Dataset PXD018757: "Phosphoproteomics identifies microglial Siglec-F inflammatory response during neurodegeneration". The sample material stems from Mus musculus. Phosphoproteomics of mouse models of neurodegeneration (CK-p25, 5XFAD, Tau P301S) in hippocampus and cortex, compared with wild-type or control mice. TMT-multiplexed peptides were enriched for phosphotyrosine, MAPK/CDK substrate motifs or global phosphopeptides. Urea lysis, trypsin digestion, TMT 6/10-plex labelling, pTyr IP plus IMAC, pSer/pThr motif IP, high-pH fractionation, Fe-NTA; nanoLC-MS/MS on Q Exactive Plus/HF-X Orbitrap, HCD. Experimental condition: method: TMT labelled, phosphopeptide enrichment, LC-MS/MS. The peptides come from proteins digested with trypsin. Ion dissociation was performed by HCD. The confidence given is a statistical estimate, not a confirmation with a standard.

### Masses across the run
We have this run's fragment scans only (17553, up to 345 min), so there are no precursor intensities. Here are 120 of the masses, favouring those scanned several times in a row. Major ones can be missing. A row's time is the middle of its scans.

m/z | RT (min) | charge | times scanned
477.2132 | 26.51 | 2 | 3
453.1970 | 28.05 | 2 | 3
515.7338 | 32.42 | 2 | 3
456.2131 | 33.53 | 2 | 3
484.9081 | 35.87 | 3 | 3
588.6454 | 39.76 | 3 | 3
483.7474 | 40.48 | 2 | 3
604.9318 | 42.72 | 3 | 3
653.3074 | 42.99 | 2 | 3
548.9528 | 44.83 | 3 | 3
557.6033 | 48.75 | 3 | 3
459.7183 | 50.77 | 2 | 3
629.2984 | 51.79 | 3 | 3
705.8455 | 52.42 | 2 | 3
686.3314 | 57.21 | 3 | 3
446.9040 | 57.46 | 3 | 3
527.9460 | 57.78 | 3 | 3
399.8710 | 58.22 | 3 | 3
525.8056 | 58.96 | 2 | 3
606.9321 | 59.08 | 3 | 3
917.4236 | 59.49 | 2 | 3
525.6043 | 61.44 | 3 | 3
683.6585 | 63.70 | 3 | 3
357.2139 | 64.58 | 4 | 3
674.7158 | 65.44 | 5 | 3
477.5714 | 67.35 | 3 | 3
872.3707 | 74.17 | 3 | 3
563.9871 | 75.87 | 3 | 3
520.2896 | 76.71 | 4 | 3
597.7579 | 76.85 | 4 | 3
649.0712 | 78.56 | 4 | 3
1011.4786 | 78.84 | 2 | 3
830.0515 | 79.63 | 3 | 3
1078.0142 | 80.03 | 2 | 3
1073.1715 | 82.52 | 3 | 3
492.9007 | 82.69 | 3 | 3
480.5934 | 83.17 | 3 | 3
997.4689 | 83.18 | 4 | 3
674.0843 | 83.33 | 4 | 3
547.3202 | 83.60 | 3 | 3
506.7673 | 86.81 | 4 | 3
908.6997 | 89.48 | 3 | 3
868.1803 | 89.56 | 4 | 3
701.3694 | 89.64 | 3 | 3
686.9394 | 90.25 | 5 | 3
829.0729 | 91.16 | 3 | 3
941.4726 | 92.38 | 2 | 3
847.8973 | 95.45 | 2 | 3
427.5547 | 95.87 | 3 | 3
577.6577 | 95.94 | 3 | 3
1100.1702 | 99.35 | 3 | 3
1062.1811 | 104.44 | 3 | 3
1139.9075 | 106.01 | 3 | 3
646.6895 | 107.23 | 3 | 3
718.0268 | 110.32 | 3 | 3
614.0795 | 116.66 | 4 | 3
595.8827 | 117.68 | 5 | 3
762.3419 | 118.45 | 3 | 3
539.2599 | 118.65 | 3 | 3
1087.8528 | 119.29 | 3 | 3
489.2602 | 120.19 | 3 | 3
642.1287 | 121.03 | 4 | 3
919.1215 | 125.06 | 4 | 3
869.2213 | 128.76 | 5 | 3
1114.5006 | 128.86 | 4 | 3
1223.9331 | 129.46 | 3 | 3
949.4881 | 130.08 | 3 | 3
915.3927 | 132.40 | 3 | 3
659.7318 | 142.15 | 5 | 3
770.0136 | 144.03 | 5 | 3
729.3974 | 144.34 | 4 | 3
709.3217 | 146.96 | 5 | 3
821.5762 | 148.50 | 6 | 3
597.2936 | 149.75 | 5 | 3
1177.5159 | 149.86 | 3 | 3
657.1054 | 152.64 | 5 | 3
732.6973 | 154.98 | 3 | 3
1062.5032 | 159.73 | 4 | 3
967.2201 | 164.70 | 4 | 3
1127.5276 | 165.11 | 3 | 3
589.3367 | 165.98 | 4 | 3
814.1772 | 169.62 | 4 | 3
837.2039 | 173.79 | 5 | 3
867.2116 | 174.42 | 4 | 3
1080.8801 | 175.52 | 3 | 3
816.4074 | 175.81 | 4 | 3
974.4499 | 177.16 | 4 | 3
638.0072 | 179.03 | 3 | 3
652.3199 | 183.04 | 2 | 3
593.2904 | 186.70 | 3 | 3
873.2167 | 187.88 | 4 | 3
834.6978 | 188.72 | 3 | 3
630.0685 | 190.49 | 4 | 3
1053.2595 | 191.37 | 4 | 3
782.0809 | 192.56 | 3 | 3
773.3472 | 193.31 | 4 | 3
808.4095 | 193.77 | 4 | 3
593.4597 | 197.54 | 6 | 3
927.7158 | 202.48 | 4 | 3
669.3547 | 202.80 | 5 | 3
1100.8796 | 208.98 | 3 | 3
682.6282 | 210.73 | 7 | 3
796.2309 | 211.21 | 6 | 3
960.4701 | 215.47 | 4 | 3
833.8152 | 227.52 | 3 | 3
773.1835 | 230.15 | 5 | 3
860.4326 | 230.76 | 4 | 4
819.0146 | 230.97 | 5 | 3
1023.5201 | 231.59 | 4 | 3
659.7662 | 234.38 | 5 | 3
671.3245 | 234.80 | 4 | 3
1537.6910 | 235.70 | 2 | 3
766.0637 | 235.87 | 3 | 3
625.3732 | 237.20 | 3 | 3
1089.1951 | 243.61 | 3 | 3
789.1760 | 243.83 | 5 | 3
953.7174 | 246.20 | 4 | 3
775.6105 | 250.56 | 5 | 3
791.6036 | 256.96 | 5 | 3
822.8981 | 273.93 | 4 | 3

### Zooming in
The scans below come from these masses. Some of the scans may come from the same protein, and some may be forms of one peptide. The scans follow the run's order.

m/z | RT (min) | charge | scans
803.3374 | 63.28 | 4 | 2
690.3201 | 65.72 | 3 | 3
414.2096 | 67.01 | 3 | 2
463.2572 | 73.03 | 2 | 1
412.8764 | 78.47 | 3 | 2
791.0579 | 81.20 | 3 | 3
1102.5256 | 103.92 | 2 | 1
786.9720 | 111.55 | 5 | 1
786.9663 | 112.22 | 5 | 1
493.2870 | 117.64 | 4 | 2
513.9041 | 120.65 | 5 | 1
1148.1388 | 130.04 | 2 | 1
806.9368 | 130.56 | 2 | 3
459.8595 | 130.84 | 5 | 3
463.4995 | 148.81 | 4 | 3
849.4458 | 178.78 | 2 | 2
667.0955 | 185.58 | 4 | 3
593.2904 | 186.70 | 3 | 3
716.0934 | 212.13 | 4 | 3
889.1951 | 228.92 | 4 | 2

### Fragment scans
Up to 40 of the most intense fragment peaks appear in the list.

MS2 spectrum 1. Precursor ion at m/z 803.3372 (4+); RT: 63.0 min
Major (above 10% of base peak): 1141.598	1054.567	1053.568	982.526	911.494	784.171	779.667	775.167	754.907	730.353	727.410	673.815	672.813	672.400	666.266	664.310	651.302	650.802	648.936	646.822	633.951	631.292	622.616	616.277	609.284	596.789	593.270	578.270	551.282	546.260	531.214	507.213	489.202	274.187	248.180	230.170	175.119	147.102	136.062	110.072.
Proposed peptide: [TMT6plex]-SRDESASETS[Phospho]T[Phospho]PSEHS[Phospho]AAPSPQVEVR
Probability: 0.25
Runners-up: [TMT6plex]-SRDESASETS[Phospho]TPS[Phospho]EHS[Phospho]AAPSPQVEVR - 0.20; [TMT6plex]-SRDESASETST[Phospho]PS[Phospho]EHS[Phospho]AAPSPQVEVR - 0.10; [TMT6plex]-SRDESASETS[Phospho]T[Phospho]PS[Phospho]EHSAAPSPQVEVR - 0.10; another sequence or form - 0.35
Positional isomers that this scan does not fully resolve.
From: Unconventional myosin-XVIIIa (Myo18a, Q9JMH9), if the peptide is right
Peak labels for the leading candidate: 175.119 -> y1, 274.187 -> y2, 727.410 -> y6, 911.494 -> y8, 982.526 -> y9, 1053.568 -> y10, 546.260 -> b8²⁺, 596.789 -> b9²⁺, 631.292 -> b10-H3PO4²⁺, 110.072 -> imm. H, 230.170 -> tag ion, 1054.567 -> y10 M+1

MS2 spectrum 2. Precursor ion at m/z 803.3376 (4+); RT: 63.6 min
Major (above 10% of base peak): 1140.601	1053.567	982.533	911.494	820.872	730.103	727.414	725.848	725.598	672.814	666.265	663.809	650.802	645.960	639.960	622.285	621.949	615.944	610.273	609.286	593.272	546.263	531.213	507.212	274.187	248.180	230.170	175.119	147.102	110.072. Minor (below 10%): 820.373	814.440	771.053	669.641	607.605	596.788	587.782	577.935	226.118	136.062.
Proposed peptide: [TMT6plex]-SRDESASETS[Phospho]T[Phospho]PS[Phospho]EHSAAPSPQVEVR
Probability: 0.20
Runners-up: [TMT6plex]-SRDESASET[Phospho]ST[Phospho]PS[Phospho]EHSAAPSPQVEVR - 0.10; [TMT6plex]-SRDESASET[Phospho]S[Phospho]T[Phospho]PSEHSAAPSPQVEVR - 0.05; [TMT6plex]-S[Phospho]RDESASETST[Phospho]PS[Phospho]EHSAAPSPQVEVR - 0.05; another sequence or form - 0.60
Positional isomers that this scan does not fully resolve.
From: Unconventional myosin-XVIIIa (Myo18a, Q9JMH9), if the peptide is right
Peak labels for the leading candidate: 175.119 -> y1, 274.187 -> y2, 727.414 -> y6, 814.440 -> y7, 911.494 -> y8, 982.533 -> y9, 1053.567 -> y10, 1140.601 -> y11, 546.263 -> b8²⁺, 596.788 -> b9²⁺, 587.782 -> b9-H2O²⁺, 226.118 -> PQ internal, 110.072 -> imm. H, 230.170 -> tag ion

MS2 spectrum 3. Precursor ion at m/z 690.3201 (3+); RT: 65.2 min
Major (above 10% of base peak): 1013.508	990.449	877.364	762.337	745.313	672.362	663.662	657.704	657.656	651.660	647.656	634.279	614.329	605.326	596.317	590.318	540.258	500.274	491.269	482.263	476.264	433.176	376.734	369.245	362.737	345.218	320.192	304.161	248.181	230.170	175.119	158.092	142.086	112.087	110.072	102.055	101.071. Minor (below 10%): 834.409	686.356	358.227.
Proposed peptide: [TMT6plex]-RPSS[Phospho]LNDLDQSQDER
Probability: 0.65
Runners-up: [TMT6plex]-RPS[Phospho]SLNDLDQSQDER - 0.30
Positional isomers that this scan does not fully resolve.
From: Janus kinase and microtubule-interacting protein 3 (Jakmip3, Q5DTN8)
Peak labels for the leading candidate: 175.119 -> y1, 304.161 -> y2, 634.279 -> y5, 762.337 -> y6, 877.364 -> y7, 990.449 -> y8, 540.258 -> b7²⁺, 158.092 -> y1-NH3, 745.313 -> y6-NH3, 320.192 -> b4-H3PO4²⁺, 376.734 -> b5-H3PO4²⁺, 491.269 -> b7-H3PO4²⁺, 605.326 -> b9-H3PO4²⁺, 834.409 -> b13-H3PO4²⁺, 657.656 -> prec-H3PO4³⁺, 101.071 -> imm. Q, 102.055 -> imm. E, 112.087 -> imm. R-NH3, 230.170 -> tag ion

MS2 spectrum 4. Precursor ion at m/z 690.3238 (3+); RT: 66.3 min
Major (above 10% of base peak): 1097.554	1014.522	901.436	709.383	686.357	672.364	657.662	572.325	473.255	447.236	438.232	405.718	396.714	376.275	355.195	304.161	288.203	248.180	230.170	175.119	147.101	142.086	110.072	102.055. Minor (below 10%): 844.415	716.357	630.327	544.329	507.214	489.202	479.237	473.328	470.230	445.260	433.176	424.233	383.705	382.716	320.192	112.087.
Proposed peptide: [TMT6plex]-NEVHTM[Oxidation]LGQS[Phospho]TEEIR
Probability: 0.50
Runners-up: [TMT6plex]-NEVHTM[Oxidation]LGQST[Phospho]EEIR - 0.50
Positional isomers that this scan does not fully resolve.
From: Apolipoprotein E (Apoe, P08226)
Peak labels for the leading candidate: 175.119 -> y1, 288.203 -> y2, 473.255 -> b2, 572.325 -> b3, 709.383 -> b4, 355.195 -> b4²⁺, 405.718 -> b5²⁺, 479.237 -> b6²⁺, 716.357 -> y6-H3PO4, 844.415 -> y7-H3PO4, 901.436 -> y8-H3PO4, 1014.522 -> y9-H3PO4, 396.714 -> b5-H2O²⁺, 470.230 -> b6-H2O²⁺, 445.260 -> a2, 544.329 -> a3, 657.662 -> prec-H3PO4³⁺, 102.055 -> imm. E, 110.072 -> imm. H, 112.087 -> imm. R-NH3, 230.170 -> tag ion

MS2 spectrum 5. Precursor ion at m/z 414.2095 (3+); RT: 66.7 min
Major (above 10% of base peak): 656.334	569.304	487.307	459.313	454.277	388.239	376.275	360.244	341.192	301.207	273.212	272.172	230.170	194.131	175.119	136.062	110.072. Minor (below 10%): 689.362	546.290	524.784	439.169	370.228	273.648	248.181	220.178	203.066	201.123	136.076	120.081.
Proposed peptide: [TMT6plex]-ASVSDLS[Phospho]PR
Probability: 0.99
Runners-up: none
From: Thyroid hormone receptor-associated protein 3 (Thrap3, Q569Z6)
Peak labels: 175.119 -> y1, 272.172 -> y2, 439.169 -> y3, 301.207 -> b1, 388.239 -> b2, 487.307 -> b3, 689.362 -> b5, 341.192 -> y3-H3PO4, 454.277 -> y4-H3PO4, 569.304 -> y5-H3PO4, 656.334 -> y6-H3PO4, 370.228 -> b2-H2O, 273.212 -> a1, 360.244 -> a2, 459.313 -> a3, 203.066 -> SD internal, 230.170 -> tag ion

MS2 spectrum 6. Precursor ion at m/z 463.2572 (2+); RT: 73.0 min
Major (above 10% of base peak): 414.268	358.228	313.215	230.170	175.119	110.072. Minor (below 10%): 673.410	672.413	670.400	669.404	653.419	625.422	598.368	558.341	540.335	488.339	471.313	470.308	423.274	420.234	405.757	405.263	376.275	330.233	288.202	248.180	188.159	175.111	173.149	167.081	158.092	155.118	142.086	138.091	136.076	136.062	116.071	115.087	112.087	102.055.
Proposed peptide: unidentified

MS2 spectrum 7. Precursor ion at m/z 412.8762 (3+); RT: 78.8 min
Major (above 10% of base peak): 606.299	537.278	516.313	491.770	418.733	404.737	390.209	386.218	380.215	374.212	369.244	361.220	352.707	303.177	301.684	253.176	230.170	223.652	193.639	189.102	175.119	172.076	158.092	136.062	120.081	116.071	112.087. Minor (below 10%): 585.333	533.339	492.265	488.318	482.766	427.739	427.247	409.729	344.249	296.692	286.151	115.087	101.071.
Proposed peptide: [TMT6plex]-RFS[Phospho]FSQR
Probability: 0.99
Runners-up: none
From: Unconventional myosin-XVIIIa (Myo18a, Q9JMH9)
Peak labels: 175.119 -> y1, 303.177 -> y2, 390.209 -> y3, 537.278 -> y4, 193.639 -> b1²⁺, 533.339 -> b2, 158.092 -> y1-NH3, 286.151 -> y2-NH3, 606.299 -> y5-H3PO4, 516.313 -> b2-NH3, 301.684 -> b3-H3PO4²⁺, 418.733 -> b5-H3PO4²⁺, 482.766 -> b6-H3PO4²⁺, 380.215 -> prec-H3PO4³⁺, 101.071 -> imm. Q, 112.087 -> imm. R-NH3, 120.081 -> imm. F, 230.170 -> tag ion

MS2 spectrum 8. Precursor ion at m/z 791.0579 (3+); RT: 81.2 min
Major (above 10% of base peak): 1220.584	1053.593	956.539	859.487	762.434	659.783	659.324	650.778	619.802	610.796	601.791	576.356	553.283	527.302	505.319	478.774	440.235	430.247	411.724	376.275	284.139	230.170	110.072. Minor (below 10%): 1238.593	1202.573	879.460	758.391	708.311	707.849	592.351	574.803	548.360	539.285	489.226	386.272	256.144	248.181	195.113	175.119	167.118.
Proposed peptide: [TMT6plex]-RHS[Phospho]TEGPEDPPPWAEK[TMT6plex]
Probability: 0.80
Runners-up: [TMT6plex]-RHST[Phospho]EGPEDPPPWAEK[TMT6plex] - 0.20
Positional isomers that this scan does not fully resolve.
From: Ankyrin repeat domain 34A (Ankrd34a, B2RW11)
Peak labels for the leading candidate: 376.275 -> y1, 505.319 -> y2, 576.356 -> y3, 762.434 -> y4, 859.487 -> y5, 430.247 -> y5²⁺, 956.539 -> y6, 478.774 -> y6²⁺, 1053.593 -> y7, 527.302 -> y7²⁺, 386.272 -> b1, 489.226 -> b6²⁺, 659.783 -> b9²⁺, 708.311 -> b10²⁺, 592.351 -> b3-H3PO4, 411.724 -> b5-H3PO4²⁺, 879.460 -> b6-H3PO4, 440.235 -> b6-H3PO4²⁺, 553.283 -> b8-H3PO4²⁺, 1220.584 -> b9-H3PO4, 610.796 -> b9-H3PO4²⁺, 650.778 -> b9-H2O²⁺, 659.324 -> b10-H3PO4²⁺, 707.849 -> b11-H3PO4²⁺, 758.391 -> prec-H3PO4³⁺, 167.118 -> PP-CO internal, 195.113 -> PP internal, 256.144 -> PW-CO internal, 284.139 -> PW internal, 110.072 -> imm. H, 230.170 -> tag ion

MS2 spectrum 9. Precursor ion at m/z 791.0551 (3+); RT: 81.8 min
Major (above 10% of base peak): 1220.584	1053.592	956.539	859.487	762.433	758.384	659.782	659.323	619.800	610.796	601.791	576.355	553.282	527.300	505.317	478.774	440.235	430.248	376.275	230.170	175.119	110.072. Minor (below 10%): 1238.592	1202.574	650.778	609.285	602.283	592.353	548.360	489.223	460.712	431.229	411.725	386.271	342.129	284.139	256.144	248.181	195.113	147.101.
Proposed peptide: [TMT6plex]-RHS[Phospho]TEGPEDPPPWAEK[TMT6plex]
Probability: 0.85
Runners-up: [TMT6plex]-RHST[Phospho]EGPEDPPPWAEK[TMT6plex] - 0.15
Positional isomers that this scan does not fully resolve.
From: Ankyrin repeat domain 34A (Ankrd34a, B2RW11)
Peak labels for the leading candidate: 376.275 -> y1, 505.317 -> y2, 576.355 -> y3, 762.433 -> y4, 859.487 -> y5, 430.248 -> y5²⁺, 956.539 -> y6, 478.774 -> y6²⁺, 1053.592 -> y7, 527.300 -> y7²⁺, 386.271 -> b1, 460.712 -> b5²⁺, 489.223 -> b6²⁺, 659.782 -> b9²⁺, 592.353 -> b3-H3PO4, 411.725 -> b5-H3PO4²⁺, 440.235 -> b6-H3PO4²⁺, 553.282 -> b8-H3PO4²⁺, 1220.584 -> b9-H3PO4, 610.796 -> b9-H3PO4²⁺, 650.778 -> b9-H2O²⁺, 659.323 -> b10-H3PO4²⁺, 195.113 -> PP internal, 256.144 -> PW-CO internal, 284.139 -> PW internal, 342.129 -> PED internal, 110.072 -> imm. H, 230.170 -> tag ion

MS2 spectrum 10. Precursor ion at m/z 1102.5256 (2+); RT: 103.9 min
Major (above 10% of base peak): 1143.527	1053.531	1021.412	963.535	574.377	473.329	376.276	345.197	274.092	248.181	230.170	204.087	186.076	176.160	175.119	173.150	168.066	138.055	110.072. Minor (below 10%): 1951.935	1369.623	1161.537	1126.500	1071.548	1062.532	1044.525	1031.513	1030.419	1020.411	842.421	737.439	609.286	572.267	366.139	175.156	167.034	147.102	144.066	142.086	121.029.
Proposed peptide: [TMT6plex]-S[Phospho]REEEWDPEYTPK[TMT6plex]
Probability: 0.99
Runners-up: none
From: Thyroid hormone receptor-associated protein 3 (Thrap3, Q569Z6)
Peak labels: 376.276 -> y1, 473.329 -> y2, 574.377 -> y3, 737.439 -> y4, 963.535 -> y6, 842.421 -> b5-H3PO4, 1143.527 -> b7-H3PO4, 572.267 -> b7-H3PO4²⁺, 1369.623 -> b9-H3PO4, 1053.531 -> prec-H3PO4²⁺, 230.170 -> tag ion

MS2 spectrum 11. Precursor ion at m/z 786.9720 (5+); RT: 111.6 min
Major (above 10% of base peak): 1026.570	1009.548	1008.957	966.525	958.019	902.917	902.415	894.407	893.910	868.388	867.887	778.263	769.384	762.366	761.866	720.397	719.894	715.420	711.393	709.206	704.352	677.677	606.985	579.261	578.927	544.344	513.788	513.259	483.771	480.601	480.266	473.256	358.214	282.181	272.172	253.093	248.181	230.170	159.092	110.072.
Proposed peptide: [TMT6plex]-SSS[Phospho]PTSHWK[TMT6plex]PLAPDPS[Phospho]DDEHDPVDSISRPR
Probability: 0.50
Runners-up: [TMT6plex]-S[Phospho]SSPTSHWK[TMT6plex]PLAPDPS[Phospho]DDEHDPVDSISRPR - 0.15; [TMT6plex]-SS[Phospho]SPTSHWK[TMT6plex]PLAPDPS[Phospho]DDEHDPVDSISRPR - 0.15; another sequence or form - 0.20
Positional isomers that this scan does not fully resolve.
From: Unconventional myosin-XVIIIa (Myo18a, Q9JMH9)
Peak labels for the leading candidate: 272.172 -> y2, 715.420 -> y6, 358.214 -> y6²⁺, 1026.570 -> y9, 513.788 -> y9²⁺, 704.352 -> y12²⁺, 761.866 -> y13²⁺, 1009.548 -> y9-NH3, 902.415 -> y16-H3PO4²⁺, 473.256 -> b3-H3PO4, 719.894 -> b9-H3PO4²⁺, 966.525 -> b14-H3PO4²⁺, 253.093 -> HD internal, 282.181 -> PLA internal, 544.344 -> WK[TMT6plex] internal, 110.072 -> imm. H, 159.092 -> imm. W, 230.170 -> tag ion, 720.397 -> b9-H3PO4²⁺ M+1, 762.366 -> y13²⁺ M+1, 902.917 -> y16-H3PO4²⁺ M+1

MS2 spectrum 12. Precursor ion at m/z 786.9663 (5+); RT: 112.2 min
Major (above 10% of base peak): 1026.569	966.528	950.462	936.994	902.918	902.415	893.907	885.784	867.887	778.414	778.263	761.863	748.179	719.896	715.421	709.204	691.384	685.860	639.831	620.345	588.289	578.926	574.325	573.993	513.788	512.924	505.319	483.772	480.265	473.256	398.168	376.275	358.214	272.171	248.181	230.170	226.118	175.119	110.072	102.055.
Proposed peptide: [TMT6plex]-SSS[Phospho]PTSHWK[TMT6plex]PLAPDPS[Phospho]DDEHDPVDSISRPR
Probability: 0.55
Runners-up: [TMT6plex]-SS[Phospho]SPTSHWK[TMT6plex]PLAPDPS[Phospho]DDEHDPVDSISRPR - 0.15; [TMT6plex]-S[Phospho]SSPTSHWK[TMT6plex]PLAPDPS[Phospho]DDEHDPVDSISRPR - 0.15; another sequence or form - 0.15
Positional isomers that this scan does not fully resolve.
From: Unconventional myosin-XVIIIa (Myo18a, Q9JMH9)
Peak labels for the leading candidate: 175.119 -> y1, 272.171 -> y2, 715.421 -> y6, 358.214 -> y6²⁺, 1026.569 -> y9, 513.788 -> y9²⁺, 639.831 -> y11²⁺, 761.863 -> y13²⁺, 512.924 -> b9³⁺, 902.415 -> y16-H3PO4²⁺, 473.256 -> b3-H3PO4, 719.896 -> b9-H3PO4²⁺, 966.528 -> b14-H3PO4²⁺, 102.055 -> imm. E, 110.072 -> imm. H, 230.170 -> tag ion, 902.918 -> y16-H3PO4²⁺ M+1

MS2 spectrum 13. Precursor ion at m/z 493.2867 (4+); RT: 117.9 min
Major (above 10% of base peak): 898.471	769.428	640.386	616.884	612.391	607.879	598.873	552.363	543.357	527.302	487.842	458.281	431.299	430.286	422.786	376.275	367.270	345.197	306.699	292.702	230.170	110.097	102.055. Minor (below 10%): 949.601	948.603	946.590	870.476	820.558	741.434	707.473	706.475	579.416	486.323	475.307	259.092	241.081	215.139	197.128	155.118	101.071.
Proposed peptide: [TMT6plex]-DLS[Phospho]LEEIQK[TMT6plex]K[TMT6plex]
Probability: 0.99
Runners-up: none
From: Stathmin (Stmn1, P54227) (or a close relative)
Peak labels: 376.275 -> y1, 367.270 -> y2²⁺, 431.299 -> y3²⁺, 487.842 -> y4²⁺, 552.363 -> y5²⁺, 616.884 -> y6²⁺, 345.197 -> b1, 458.281 -> b2, 422.786 -> y3-NH3²⁺, 543.357 -> y5-H2O²⁺, 607.879 -> y6-H2O²⁺, 527.302 -> b3-H3PO4, 640.386 -> b4-H3PO4, 769.428 -> b5-H3PO4, 898.471 -> b6-H3PO4, 430.286 -> a2, 241.081 -> EE-H2O internal, 259.092 -> EE internal, 486.323 -> QK[TMT6plex] internal, 101.071 -> imm. Q, 102.055 -> imm. E, 230.170 -> tag ion

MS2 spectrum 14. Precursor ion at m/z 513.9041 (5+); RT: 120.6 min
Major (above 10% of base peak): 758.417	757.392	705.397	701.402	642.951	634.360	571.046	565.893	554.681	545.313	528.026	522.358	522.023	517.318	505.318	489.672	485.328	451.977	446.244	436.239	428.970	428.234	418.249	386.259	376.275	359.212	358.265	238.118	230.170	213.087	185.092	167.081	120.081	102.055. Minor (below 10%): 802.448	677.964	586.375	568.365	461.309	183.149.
Proposed peptide: [TMT6plex]-ESVPDFPLS[Phospho]PPK[TMT6plex]K[TMT6plex]K[TMT6plex]
Probability: 0.99
Runners-up: none
From: Stathmin (Stmn1, P54227)
Peak labels: 376.275 -> y1, 642.951 -> y5²⁺, 428.970 -> y5³⁺, 554.681 -> y8³⁺, 359.212 -> b1, 446.244 -> b2, 545.313 -> b3, 757.392 -> b5, 358.265 -> y1-H2O, 428.234 -> b2-H2O, 418.249 -> a2, 517.318 -> a3, 185.092 -> PD-CO internal, 213.087 -> PD internal, 102.055 -> imm. E, 120.081 -> imm. F, 230.170 -> tag ion

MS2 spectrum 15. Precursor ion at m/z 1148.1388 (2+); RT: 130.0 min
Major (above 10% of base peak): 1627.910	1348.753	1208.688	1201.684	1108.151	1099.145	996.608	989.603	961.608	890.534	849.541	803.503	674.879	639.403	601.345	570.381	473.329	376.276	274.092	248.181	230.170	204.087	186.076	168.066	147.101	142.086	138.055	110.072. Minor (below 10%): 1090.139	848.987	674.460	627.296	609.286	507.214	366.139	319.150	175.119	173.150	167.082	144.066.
Proposed peptide: [TMT6plex]-SK[TMT6plex]ESVPDFPLS[Phospho]PPK[TMT6plex]
Probability: 0.99
Runners-up: none
From: Stathmin (Stmn1, P54227)
Peak labels: 376.276 -> y1, 473.329 -> y2, 570.381 -> y3, 674.460 -> b2, 803.503 -> b3, 890.534 -> b4, 989.603 -> b5, 1201.684 -> b7, 601.345 -> b7²⁺, 1348.753 -> b8, 674.879 -> b8²⁺, 639.403 -> y4-H3PO4, 849.541 -> y6-H3PO4, 996.608 -> y7-H3PO4, 1208.688 -> y9-H3PO4, 1627.910 -> b11-H3PO4, 961.608 -> a5, 1099.145 -> prec-H3PO4²⁺, 230.170 -> tag ion

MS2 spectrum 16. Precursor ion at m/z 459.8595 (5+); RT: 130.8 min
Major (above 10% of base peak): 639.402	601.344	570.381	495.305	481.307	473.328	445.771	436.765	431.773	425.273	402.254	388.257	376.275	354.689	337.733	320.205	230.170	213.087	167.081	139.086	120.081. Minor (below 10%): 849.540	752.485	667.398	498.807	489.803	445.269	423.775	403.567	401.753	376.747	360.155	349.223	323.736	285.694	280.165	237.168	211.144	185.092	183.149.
The same neutral mass as scan 15, at another charge. Shared peaks include that scan's b7²⁺, y1, y2 and y3.
Proposed peptide: [TMT6plex]-SK[TMT6plex]ESVPDFPLS[Phospho]PPK[TMT6plex]
Probability: 0.99
Runners-up: none
From: Stathmin (Stmn1, P54227)
Peak labels: 376.275 -> y1, 473.328 -> y2, 237.168 -> y2²⁺, 570.381 -> y3, 285.694 -> y3²⁺, 337.733 -> b2²⁺, 402.254 -> b3²⁺, 445.771 -> b4²⁺, 495.305 -> b5²⁺, 601.344 -> b7²⁺, 639.402 -> y4-H3PO4, 320.205 -> y4-H3PO4²⁺, 752.485 -> y5-H3PO4, 376.747 -> y5-H3PO4²⁺, 849.540 -> y6-H3PO4, 425.273 -> y6-H3PO4²⁺, 498.807 -> y7-H3PO4²⁺, 436.765 -> b4-H2O²⁺, 183.149 -> PL-CO internal, 185.092 -> PD-CO internal, 211.144 -> PL internal, 213.087 -> PD internal, 360.155 -> PDF internal, 120.081 -> imm. F, 230.170 -> tag ion

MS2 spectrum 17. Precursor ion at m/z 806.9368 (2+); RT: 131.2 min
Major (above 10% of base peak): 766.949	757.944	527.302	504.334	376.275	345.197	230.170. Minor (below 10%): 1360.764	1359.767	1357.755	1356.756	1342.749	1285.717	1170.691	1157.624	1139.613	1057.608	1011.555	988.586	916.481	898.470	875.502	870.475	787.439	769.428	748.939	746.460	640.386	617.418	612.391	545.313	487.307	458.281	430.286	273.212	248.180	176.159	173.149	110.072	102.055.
Against scan 13, the neutral mass is about 357.26 Da lighter. Shared peaks include that scan's b1, b2 and y1.
Proposed peptide: [TMT6plex]-DLS[Phospho]LEEIQK[TMT6plex]
Probability: 0.99
Runners-up: none
From: Stathmin (Stmn1, P54227) (or a close relative)
Peak labels: 376.275 -> y1, 504.334 -> y2, 617.418 -> y3, 746.460 -> y4, 875.502 -> y5, 988.586 -> y6, 345.197 -> b1, 458.281 -> b2, 487.307 -> y2-NH3, 1057.608 -> y7-H3PO4, 1170.691 -> y8-H3PO4, 527.302 -> b3-H3PO4, 640.386 -> b4-H3PO4, 769.428 -> b5-H3PO4, 898.470 -> b6-H3PO4, 1011.555 -> b7-H3PO4, 1139.613 -> b8-H3PO4, 430.286 -> a2, 757.944 -> prec-H3PO4²⁺, 102.055 -> imm. E, 230.170 -> tag ion

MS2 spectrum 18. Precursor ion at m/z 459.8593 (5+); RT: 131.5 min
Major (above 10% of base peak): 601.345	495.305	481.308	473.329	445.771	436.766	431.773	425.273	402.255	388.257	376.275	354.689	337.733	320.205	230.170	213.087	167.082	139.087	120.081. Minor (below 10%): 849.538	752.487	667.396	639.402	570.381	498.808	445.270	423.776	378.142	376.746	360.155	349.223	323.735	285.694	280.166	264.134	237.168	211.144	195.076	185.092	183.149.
The same precursor as scan 16. Recurring here: that scan's b4²⁺, b5²⁺, b7²⁺, y1, y2, y2²⁺, y3 and y3²⁺.
Proposed peptide: [TMT6plex]-SK[TMT6plex]ESVPDFPLS[Phospho]PPK[TMT6plex]
Probability: 0.99
Runners-up: none
From: Stathmin (Stmn1, P54227)
Peak labels: 376.275 -> y1, 473.329 -> y2, 237.168 -> y2²⁺, 570.381 -> y3, 285.694 -> y3²⁺, 337.733 -> b2²⁺, 402.255 -> b3²⁺, 445.771 -> b4²⁺, 495.305 -> b5²⁺, 601.345 -> b7²⁺, 639.402 -> y4-H3PO4, 320.205 -> y4-H3PO4²⁺, 752.487 -> y5-H3PO4, 376.746 -> y5-H3PO4²⁺, 849.538 -> y6-H3PO4, 425.273 -> y6-H3PO4²⁺, 498.808 -> y7-H3PO4²⁺, 436.766 -> b4-H2O²⁺, 183.149 -> PL-CO internal, 185.092 -> PD-CO internal, 211.144 -> PL internal, 213.087 -> PD internal, 360.155 -> PDF internal, 378.142 -> PLS[Phospho] internal, 120.081 -> imm. F, 230.170 -> tag ion

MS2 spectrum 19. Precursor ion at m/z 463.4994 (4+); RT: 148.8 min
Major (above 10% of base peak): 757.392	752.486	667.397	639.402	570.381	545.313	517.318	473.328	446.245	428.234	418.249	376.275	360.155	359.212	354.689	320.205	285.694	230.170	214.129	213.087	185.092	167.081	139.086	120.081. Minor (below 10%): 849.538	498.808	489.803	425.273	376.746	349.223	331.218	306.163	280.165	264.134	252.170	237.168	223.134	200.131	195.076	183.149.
Relative to scan 18, this peptide measures about 444.29 Da lighter. The peaks in common include scan 18's y1, y2, y2²⁺, y3 and y3²⁺.
Proposed peptide: [TMT6plex]-ESVPDFPLS[Phospho]PPK[TMT6plex]
Probability: 0.99
Runners-up: none
From: Stathmin (Stmn1, P54227)
Peak labels: 376.275 -> y1, 473.328 -> y2, 237.168 -> y2²⁺, 570.381 -> y3, 285.694 -> y3²⁺, 359.212 -> b1, 446.245 -> b2, 545.313 -> b3, 757.392 -> b5, 639.402 -> y4-H3PO4, 320.205 -> y4-H3PO4²⁺, 752.486 -> y5-H3PO4, 376.746 -> y5-H3PO4²⁺, 849.538 -> y6-H3PO4, 425.273 -> y6-H3PO4²⁺, 498.808 -> y7-H3PO4²⁺, 428.234 -> b2-H2O, 331.218 -> a1, 418.249 -> a2, 517.318 -> a3, 185.092 -> PD-CO internal, 213.087 -> PD internal, 360.155 -> PDF internal, 120.081 -> imm. F, 230.170 -> tag ion

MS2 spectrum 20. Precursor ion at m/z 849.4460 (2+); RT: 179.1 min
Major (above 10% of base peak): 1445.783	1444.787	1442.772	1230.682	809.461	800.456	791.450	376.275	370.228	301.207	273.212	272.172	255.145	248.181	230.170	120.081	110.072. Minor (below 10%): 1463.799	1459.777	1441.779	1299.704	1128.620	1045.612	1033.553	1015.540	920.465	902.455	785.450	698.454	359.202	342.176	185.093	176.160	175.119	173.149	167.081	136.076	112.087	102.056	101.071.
Proposed peptide: [TMT6plex]-AS[Phospho]GQAFELILSPR
Probability: 0.99
Runners-up: none
From: Stathmin (Stmn1, P54227)
Peak labels: 175.119 -> y1, 272.172 -> y2, 359.202 -> y3, 698.454 -> y6, 1045.612 -> y9, 1230.682 -> y11, 301.207 -> b1, 255.145 -> y2-NH3, 342.176 -> y3-NH3, 1299.704 -> y12-H3PO4, 370.228 -> b2-H3PO4, 902.455 -> b7-H3PO4, 1015.540 -> b8-H3PO4, 1128.620 -> b9-H3PO4, 273.212 -> a1, 800.456 -> prec-H3PO4²⁺, 167.081 -> SP-H2O internal, 185.093 -> SP internal, 101.071 -> imm. Q, 102.056 -> imm. E, 112.087 -> imm. R-NH3, 120.081 -> imm. F, 230.170 -> tag ion

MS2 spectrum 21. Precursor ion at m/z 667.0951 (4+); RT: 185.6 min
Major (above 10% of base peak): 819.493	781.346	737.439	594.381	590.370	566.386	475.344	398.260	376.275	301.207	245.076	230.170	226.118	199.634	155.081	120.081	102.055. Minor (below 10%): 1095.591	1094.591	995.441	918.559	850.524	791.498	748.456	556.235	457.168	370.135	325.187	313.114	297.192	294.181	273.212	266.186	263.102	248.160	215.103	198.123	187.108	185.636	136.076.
Proposed peptide: [TMT6plex]-APPVPGAVS[Phospho]GGSGEVDELFDVK[TMT6plex]
Probability: 0.55
Runners-up: [TMT6plex]-APPVPGAVSGGS[Phospho]GEVDELFDVK[TMT6plex] - 0.45
Positional isomers that this scan does not fully resolve.
From: Coatomer subunit epsilon (Cope, O89079)
Peak labels for the leading candidate: 376.275 -> y1, 475.344 -> y2, 590.370 -> y3, 737.439 -> y4, 850.524 -> y5, 1094.591 -> y7, 301.207 -> b1, 398.260 -> b2, 594.381 -> b4, 748.456 -> b6, 819.493 -> b7, 918.559 -> b8, 273.212 -> a1, 566.386 -> a4, 791.498 -> a7, 155.081 -> PG internal, 187.108 -> VD-CO internal, 215.103 -> VD internal, 226.118 -> PGA internal, 245.076 -> DE internal, 263.102 -> FD internal, 294.181 -> PPV internal, 325.187 -> VPGA internal, 102.055 -> imm. E, 120.081 -> imm. F, 230.170 -> tag ion, 1095.591 -> y7 M+1

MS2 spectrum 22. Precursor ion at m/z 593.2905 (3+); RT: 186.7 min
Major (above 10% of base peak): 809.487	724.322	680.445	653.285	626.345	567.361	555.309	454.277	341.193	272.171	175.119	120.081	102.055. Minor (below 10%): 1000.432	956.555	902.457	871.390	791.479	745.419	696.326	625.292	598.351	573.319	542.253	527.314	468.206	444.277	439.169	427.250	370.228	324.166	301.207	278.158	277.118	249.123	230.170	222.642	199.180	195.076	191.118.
Relative to scan 20, the neutral mass is about 79.97 Da heavier. Shared peaks include that scan's b1, y1 and y2. Moved by the same mass: that scan's y3 to 439.169.
Proposed peptide: [TMT6plex]-AS[Phospho]GQAFELILS[Phospho]PR
Probability: 0.99
Runners-up: none
From: Stathmin (Stmn1, P54227)
Peak labels: 175.119 -> y1, 272.171 -> y2, 439.169 -> y3, 301.207 -> b1, 468.206 -> b2, 653.285 -> b4, 724.322 -> b5, 871.390 -> b6, 1000.432 -> b7, 341.193 -> y3-H3PO4, 454.277 -> y4-H3PO4, 567.361 -> y5-H3PO4, 324.166 -> y5-H2O²⁺, 680.445 -> y6-H3PO4, 809.487 -> y7-H3PO4, 956.555 -> y8-H3PO4, 370.228 -> b2-H3PO4, 427.250 -> b3-H3PO4, 555.309 -> b4-H3PO4, 626.345 -> b5-H3PO4, 902.457 -> b7-H3PO4, 625.292 -> a4, 696.326 -> a5, 249.123 -> FE-CO internal, 277.118 -> FE internal, 102.055 -> imm. E, 120.081 -> imm. F, 230.170 -> tag ion

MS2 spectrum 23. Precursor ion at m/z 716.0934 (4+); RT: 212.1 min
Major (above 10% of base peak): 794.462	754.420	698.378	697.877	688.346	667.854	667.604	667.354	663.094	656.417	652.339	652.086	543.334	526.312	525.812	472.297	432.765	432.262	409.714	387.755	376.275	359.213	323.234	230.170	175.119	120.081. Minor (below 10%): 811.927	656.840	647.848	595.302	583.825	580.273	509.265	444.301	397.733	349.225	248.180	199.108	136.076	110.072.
Proposed peptide: no peptide assigned

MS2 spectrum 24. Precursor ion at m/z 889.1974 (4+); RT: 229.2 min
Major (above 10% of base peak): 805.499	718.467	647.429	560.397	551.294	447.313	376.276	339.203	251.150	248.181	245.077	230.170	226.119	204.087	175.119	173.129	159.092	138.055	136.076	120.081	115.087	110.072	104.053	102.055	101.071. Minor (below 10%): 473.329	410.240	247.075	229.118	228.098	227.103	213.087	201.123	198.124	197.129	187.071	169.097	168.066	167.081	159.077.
Proposed peptide: unknown

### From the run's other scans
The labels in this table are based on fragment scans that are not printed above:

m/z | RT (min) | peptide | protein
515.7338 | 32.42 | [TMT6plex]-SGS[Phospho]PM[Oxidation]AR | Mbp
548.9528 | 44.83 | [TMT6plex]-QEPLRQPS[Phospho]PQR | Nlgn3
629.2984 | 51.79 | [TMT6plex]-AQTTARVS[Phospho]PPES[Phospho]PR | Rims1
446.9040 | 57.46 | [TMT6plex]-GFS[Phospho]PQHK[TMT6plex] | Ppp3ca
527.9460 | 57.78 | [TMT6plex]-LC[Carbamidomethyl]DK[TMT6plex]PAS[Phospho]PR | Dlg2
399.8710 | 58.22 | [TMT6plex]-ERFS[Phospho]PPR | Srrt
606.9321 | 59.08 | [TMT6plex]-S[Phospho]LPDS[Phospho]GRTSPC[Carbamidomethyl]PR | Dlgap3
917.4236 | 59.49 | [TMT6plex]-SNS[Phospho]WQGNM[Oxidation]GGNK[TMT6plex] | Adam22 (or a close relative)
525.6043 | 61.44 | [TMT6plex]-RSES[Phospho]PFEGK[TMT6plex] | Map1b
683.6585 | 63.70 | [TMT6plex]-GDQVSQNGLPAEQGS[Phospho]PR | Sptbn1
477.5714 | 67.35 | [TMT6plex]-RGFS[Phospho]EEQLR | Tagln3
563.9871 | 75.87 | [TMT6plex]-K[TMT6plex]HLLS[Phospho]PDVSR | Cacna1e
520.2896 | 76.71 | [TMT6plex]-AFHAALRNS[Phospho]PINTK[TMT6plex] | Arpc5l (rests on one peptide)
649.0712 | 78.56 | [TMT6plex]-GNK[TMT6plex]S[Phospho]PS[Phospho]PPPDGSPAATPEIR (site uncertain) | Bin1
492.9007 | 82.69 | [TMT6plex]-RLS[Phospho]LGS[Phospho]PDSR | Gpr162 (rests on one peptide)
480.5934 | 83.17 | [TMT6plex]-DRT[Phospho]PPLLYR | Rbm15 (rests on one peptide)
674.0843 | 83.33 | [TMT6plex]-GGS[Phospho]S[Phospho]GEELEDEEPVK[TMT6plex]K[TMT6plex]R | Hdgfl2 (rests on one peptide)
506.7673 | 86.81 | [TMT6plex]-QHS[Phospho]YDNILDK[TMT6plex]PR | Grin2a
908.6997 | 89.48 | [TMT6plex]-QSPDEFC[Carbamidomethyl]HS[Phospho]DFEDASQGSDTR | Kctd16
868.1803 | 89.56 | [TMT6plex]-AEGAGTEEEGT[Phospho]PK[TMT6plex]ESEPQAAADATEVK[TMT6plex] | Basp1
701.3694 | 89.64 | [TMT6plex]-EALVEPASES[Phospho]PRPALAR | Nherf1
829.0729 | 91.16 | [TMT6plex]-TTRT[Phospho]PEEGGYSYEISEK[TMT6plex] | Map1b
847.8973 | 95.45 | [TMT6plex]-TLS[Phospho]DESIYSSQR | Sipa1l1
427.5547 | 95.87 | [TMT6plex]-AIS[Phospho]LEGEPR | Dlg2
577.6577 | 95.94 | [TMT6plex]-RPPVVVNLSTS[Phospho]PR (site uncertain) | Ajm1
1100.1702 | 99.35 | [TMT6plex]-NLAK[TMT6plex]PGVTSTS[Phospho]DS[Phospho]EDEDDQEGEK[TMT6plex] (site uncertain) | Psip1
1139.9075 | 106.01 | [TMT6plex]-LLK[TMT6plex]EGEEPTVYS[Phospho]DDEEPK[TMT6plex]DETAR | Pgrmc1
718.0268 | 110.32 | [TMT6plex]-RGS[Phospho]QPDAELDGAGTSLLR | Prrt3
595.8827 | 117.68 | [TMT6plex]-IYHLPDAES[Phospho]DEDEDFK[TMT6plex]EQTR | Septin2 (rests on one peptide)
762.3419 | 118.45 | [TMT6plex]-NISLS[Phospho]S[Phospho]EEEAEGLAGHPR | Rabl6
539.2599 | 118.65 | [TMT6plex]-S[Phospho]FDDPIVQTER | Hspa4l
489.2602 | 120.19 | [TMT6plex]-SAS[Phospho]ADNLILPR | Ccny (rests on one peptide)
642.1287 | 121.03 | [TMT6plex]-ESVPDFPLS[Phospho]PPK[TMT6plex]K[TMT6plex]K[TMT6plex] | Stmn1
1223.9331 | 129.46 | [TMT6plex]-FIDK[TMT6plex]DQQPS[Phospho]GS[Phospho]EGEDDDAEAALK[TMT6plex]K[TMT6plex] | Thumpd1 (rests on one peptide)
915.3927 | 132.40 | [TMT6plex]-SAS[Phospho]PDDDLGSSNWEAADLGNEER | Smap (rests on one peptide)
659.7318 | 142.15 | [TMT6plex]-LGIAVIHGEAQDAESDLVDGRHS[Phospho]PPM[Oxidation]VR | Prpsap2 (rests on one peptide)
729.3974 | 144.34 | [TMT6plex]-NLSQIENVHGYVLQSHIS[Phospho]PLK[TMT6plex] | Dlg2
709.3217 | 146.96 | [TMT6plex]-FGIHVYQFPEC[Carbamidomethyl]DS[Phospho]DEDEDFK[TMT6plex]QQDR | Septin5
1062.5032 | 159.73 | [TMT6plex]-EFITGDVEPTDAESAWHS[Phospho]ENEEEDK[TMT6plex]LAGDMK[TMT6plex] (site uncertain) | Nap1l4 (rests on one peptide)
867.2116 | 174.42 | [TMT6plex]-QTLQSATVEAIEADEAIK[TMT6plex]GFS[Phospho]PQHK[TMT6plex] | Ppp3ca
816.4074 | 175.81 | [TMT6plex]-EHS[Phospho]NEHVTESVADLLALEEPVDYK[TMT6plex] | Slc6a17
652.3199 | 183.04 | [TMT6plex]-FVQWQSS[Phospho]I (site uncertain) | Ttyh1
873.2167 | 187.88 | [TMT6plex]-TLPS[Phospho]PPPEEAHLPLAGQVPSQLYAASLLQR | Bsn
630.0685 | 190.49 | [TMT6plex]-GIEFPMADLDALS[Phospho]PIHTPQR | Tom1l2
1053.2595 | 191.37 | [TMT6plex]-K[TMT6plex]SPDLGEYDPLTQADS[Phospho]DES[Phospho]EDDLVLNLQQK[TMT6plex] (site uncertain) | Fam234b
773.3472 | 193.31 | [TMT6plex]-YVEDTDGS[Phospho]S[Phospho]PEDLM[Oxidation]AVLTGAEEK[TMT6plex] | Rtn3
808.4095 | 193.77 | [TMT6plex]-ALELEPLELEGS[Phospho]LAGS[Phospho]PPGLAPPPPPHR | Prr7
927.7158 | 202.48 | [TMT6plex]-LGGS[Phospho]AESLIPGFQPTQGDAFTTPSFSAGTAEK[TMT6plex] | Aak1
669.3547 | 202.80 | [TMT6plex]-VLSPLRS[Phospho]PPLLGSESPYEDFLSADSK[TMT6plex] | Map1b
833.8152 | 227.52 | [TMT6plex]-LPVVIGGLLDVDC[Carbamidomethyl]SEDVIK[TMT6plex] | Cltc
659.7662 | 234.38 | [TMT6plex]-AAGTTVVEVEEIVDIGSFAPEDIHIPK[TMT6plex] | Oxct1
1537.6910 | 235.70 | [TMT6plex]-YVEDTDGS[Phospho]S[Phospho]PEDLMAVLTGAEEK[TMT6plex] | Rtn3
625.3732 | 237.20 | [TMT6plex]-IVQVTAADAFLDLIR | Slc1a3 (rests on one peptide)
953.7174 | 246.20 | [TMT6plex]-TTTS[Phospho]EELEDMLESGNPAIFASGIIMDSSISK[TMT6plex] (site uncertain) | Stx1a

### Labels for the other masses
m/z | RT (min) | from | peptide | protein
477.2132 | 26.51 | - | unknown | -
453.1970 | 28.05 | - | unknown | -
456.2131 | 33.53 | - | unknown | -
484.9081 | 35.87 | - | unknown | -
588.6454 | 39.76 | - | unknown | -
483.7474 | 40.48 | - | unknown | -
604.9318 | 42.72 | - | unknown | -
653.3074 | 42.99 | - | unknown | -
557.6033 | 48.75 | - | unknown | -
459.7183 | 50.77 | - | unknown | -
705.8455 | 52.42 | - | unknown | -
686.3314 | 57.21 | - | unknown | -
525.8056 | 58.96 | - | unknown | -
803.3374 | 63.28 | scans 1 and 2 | [TMT6plex]-SRDESASETS[Phospho]T[Phospho]PSEHS[Phospho]AAPSPQVEVR (only a guess) | Myo18a, if the peptide is right
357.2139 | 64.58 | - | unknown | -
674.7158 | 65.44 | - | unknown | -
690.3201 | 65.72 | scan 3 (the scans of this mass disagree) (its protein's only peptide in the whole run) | [TMT6plex]-RPSS[Phospho]LNDLDQSQDER (site uncertain) | Jakmip3 (rests on one peptide)
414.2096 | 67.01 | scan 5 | [TMT6plex]-ASVSDLS[Phospho]PR | Thrap3
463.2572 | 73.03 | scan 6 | unknown | -
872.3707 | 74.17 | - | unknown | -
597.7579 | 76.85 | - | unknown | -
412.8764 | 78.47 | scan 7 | [TMT6plex]-RFS[Phospho]FSQR | Myo18a
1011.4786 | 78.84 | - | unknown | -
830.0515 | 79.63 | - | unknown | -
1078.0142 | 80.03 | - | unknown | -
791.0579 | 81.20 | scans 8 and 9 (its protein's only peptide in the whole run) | [TMT6plex]-RHS[Phospho]TEGPEDPPPWAEK[TMT6plex] (site uncertain) | Ankrd34a (rests on one peptide)
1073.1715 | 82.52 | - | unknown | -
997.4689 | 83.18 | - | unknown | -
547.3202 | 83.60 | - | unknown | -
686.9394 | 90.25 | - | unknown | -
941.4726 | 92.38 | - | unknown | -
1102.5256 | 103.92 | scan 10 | [TMT6plex]-S[Phospho]REEEWDPEYTPK[TMT6plex] | Thrap3
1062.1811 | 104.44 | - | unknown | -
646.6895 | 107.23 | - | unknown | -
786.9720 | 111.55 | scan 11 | [TMT6plex]-SSS[Phospho]PTSHWK[TMT6plex]PLAPDPS[Phospho]DDEHDPVDSISRPR (site uncertain) | Myo18a
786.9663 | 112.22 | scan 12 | [TMT6plex]-SSS[Phospho]PTSHWK[TMT6plex]PLAPDPS[Phospho]DDEHDPVDSISRPR (site uncertain) | Myo18a
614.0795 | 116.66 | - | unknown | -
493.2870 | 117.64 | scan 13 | [TMT6plex]-DLS[Phospho]LEEIQK[TMT6plex]K[TMT6plex] | Stmn1 (or a close relative)
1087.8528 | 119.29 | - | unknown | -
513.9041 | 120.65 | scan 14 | [TMT6plex]-ESVPDFPLS[Phospho]PPK[TMT6plex]K[TMT6plex]K[TMT6plex] | Stmn1
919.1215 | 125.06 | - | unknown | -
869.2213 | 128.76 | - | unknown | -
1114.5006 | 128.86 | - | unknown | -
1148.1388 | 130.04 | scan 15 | [TMT6plex]-SK[TMT6plex]ESVPDFPLS[Phospho]PPK[TMT6plex] | Stmn1
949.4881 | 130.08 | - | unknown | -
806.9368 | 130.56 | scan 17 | [TMT6plex]-DLS[Phospho]LEEIQK[TMT6plex] | Stmn1 (or a close relative)
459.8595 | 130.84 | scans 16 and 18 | [TMT6plex]-SK[TMT6plex]ESVPDFPLS[Phospho]PPK[TMT6plex] | Stmn1
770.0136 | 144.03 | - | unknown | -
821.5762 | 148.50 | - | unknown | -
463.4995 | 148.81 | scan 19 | [TMT6plex]-ESVPDFPLS[Phospho]PPK[TMT6plex] | Stmn1
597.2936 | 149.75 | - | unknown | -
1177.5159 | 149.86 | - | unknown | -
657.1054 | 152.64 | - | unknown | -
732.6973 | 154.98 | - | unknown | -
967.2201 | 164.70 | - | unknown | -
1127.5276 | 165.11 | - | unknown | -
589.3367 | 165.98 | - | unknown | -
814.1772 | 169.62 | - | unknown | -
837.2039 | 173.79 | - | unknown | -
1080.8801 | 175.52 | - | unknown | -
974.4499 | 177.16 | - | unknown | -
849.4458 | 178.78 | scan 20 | [TMT6plex]-AS[Phospho]GQAFELILSPR | Stmn1
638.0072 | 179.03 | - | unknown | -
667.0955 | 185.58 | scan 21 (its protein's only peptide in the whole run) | [TMT6plex]-APPVPGAVS[Phospho]GGSGEVDELFDVK[TMT6plex] (site uncertain) | Cope (rests on one peptide)
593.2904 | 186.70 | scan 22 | [TMT6plex]-AS[Phospho]GQAFELILS[Phospho]PR | Stmn1
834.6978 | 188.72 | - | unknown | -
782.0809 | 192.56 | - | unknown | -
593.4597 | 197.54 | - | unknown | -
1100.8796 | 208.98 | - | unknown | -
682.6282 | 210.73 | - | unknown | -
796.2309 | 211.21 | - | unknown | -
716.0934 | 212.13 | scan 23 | unknown | -
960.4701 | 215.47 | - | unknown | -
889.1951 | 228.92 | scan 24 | unknown | -
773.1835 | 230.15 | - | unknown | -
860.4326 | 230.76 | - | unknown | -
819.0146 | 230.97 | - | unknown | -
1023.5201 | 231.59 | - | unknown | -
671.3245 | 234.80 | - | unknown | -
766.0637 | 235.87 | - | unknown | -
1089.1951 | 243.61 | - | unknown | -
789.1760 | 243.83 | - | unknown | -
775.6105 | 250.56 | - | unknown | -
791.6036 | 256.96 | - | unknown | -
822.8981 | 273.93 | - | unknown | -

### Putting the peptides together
- Scans 5 and 10: 2 peptides of Thyroid hormone receptor-associated protein 3 (Thrap3, Q569Z6). These scans cover residues 237-245 and 860-872 of its 951 residues.
- Scans 7, 11 and 12: 2 peptides of Unconventional myosin-XVIIIa (Myo18a, Q9JMH9). These scans cover residues 138-144 and 2001-2030 of its 2050 residues. Scans 1 and 2 may belong here too.
- Scans 13, 14, 15, 16, 17, 18, 19, 20 and 22: 6 peptides of Stathmin (Stmn1, P54227). These scans cover residues 15-53 of its 149 residues. 2 of the peptides could also come from a close relative.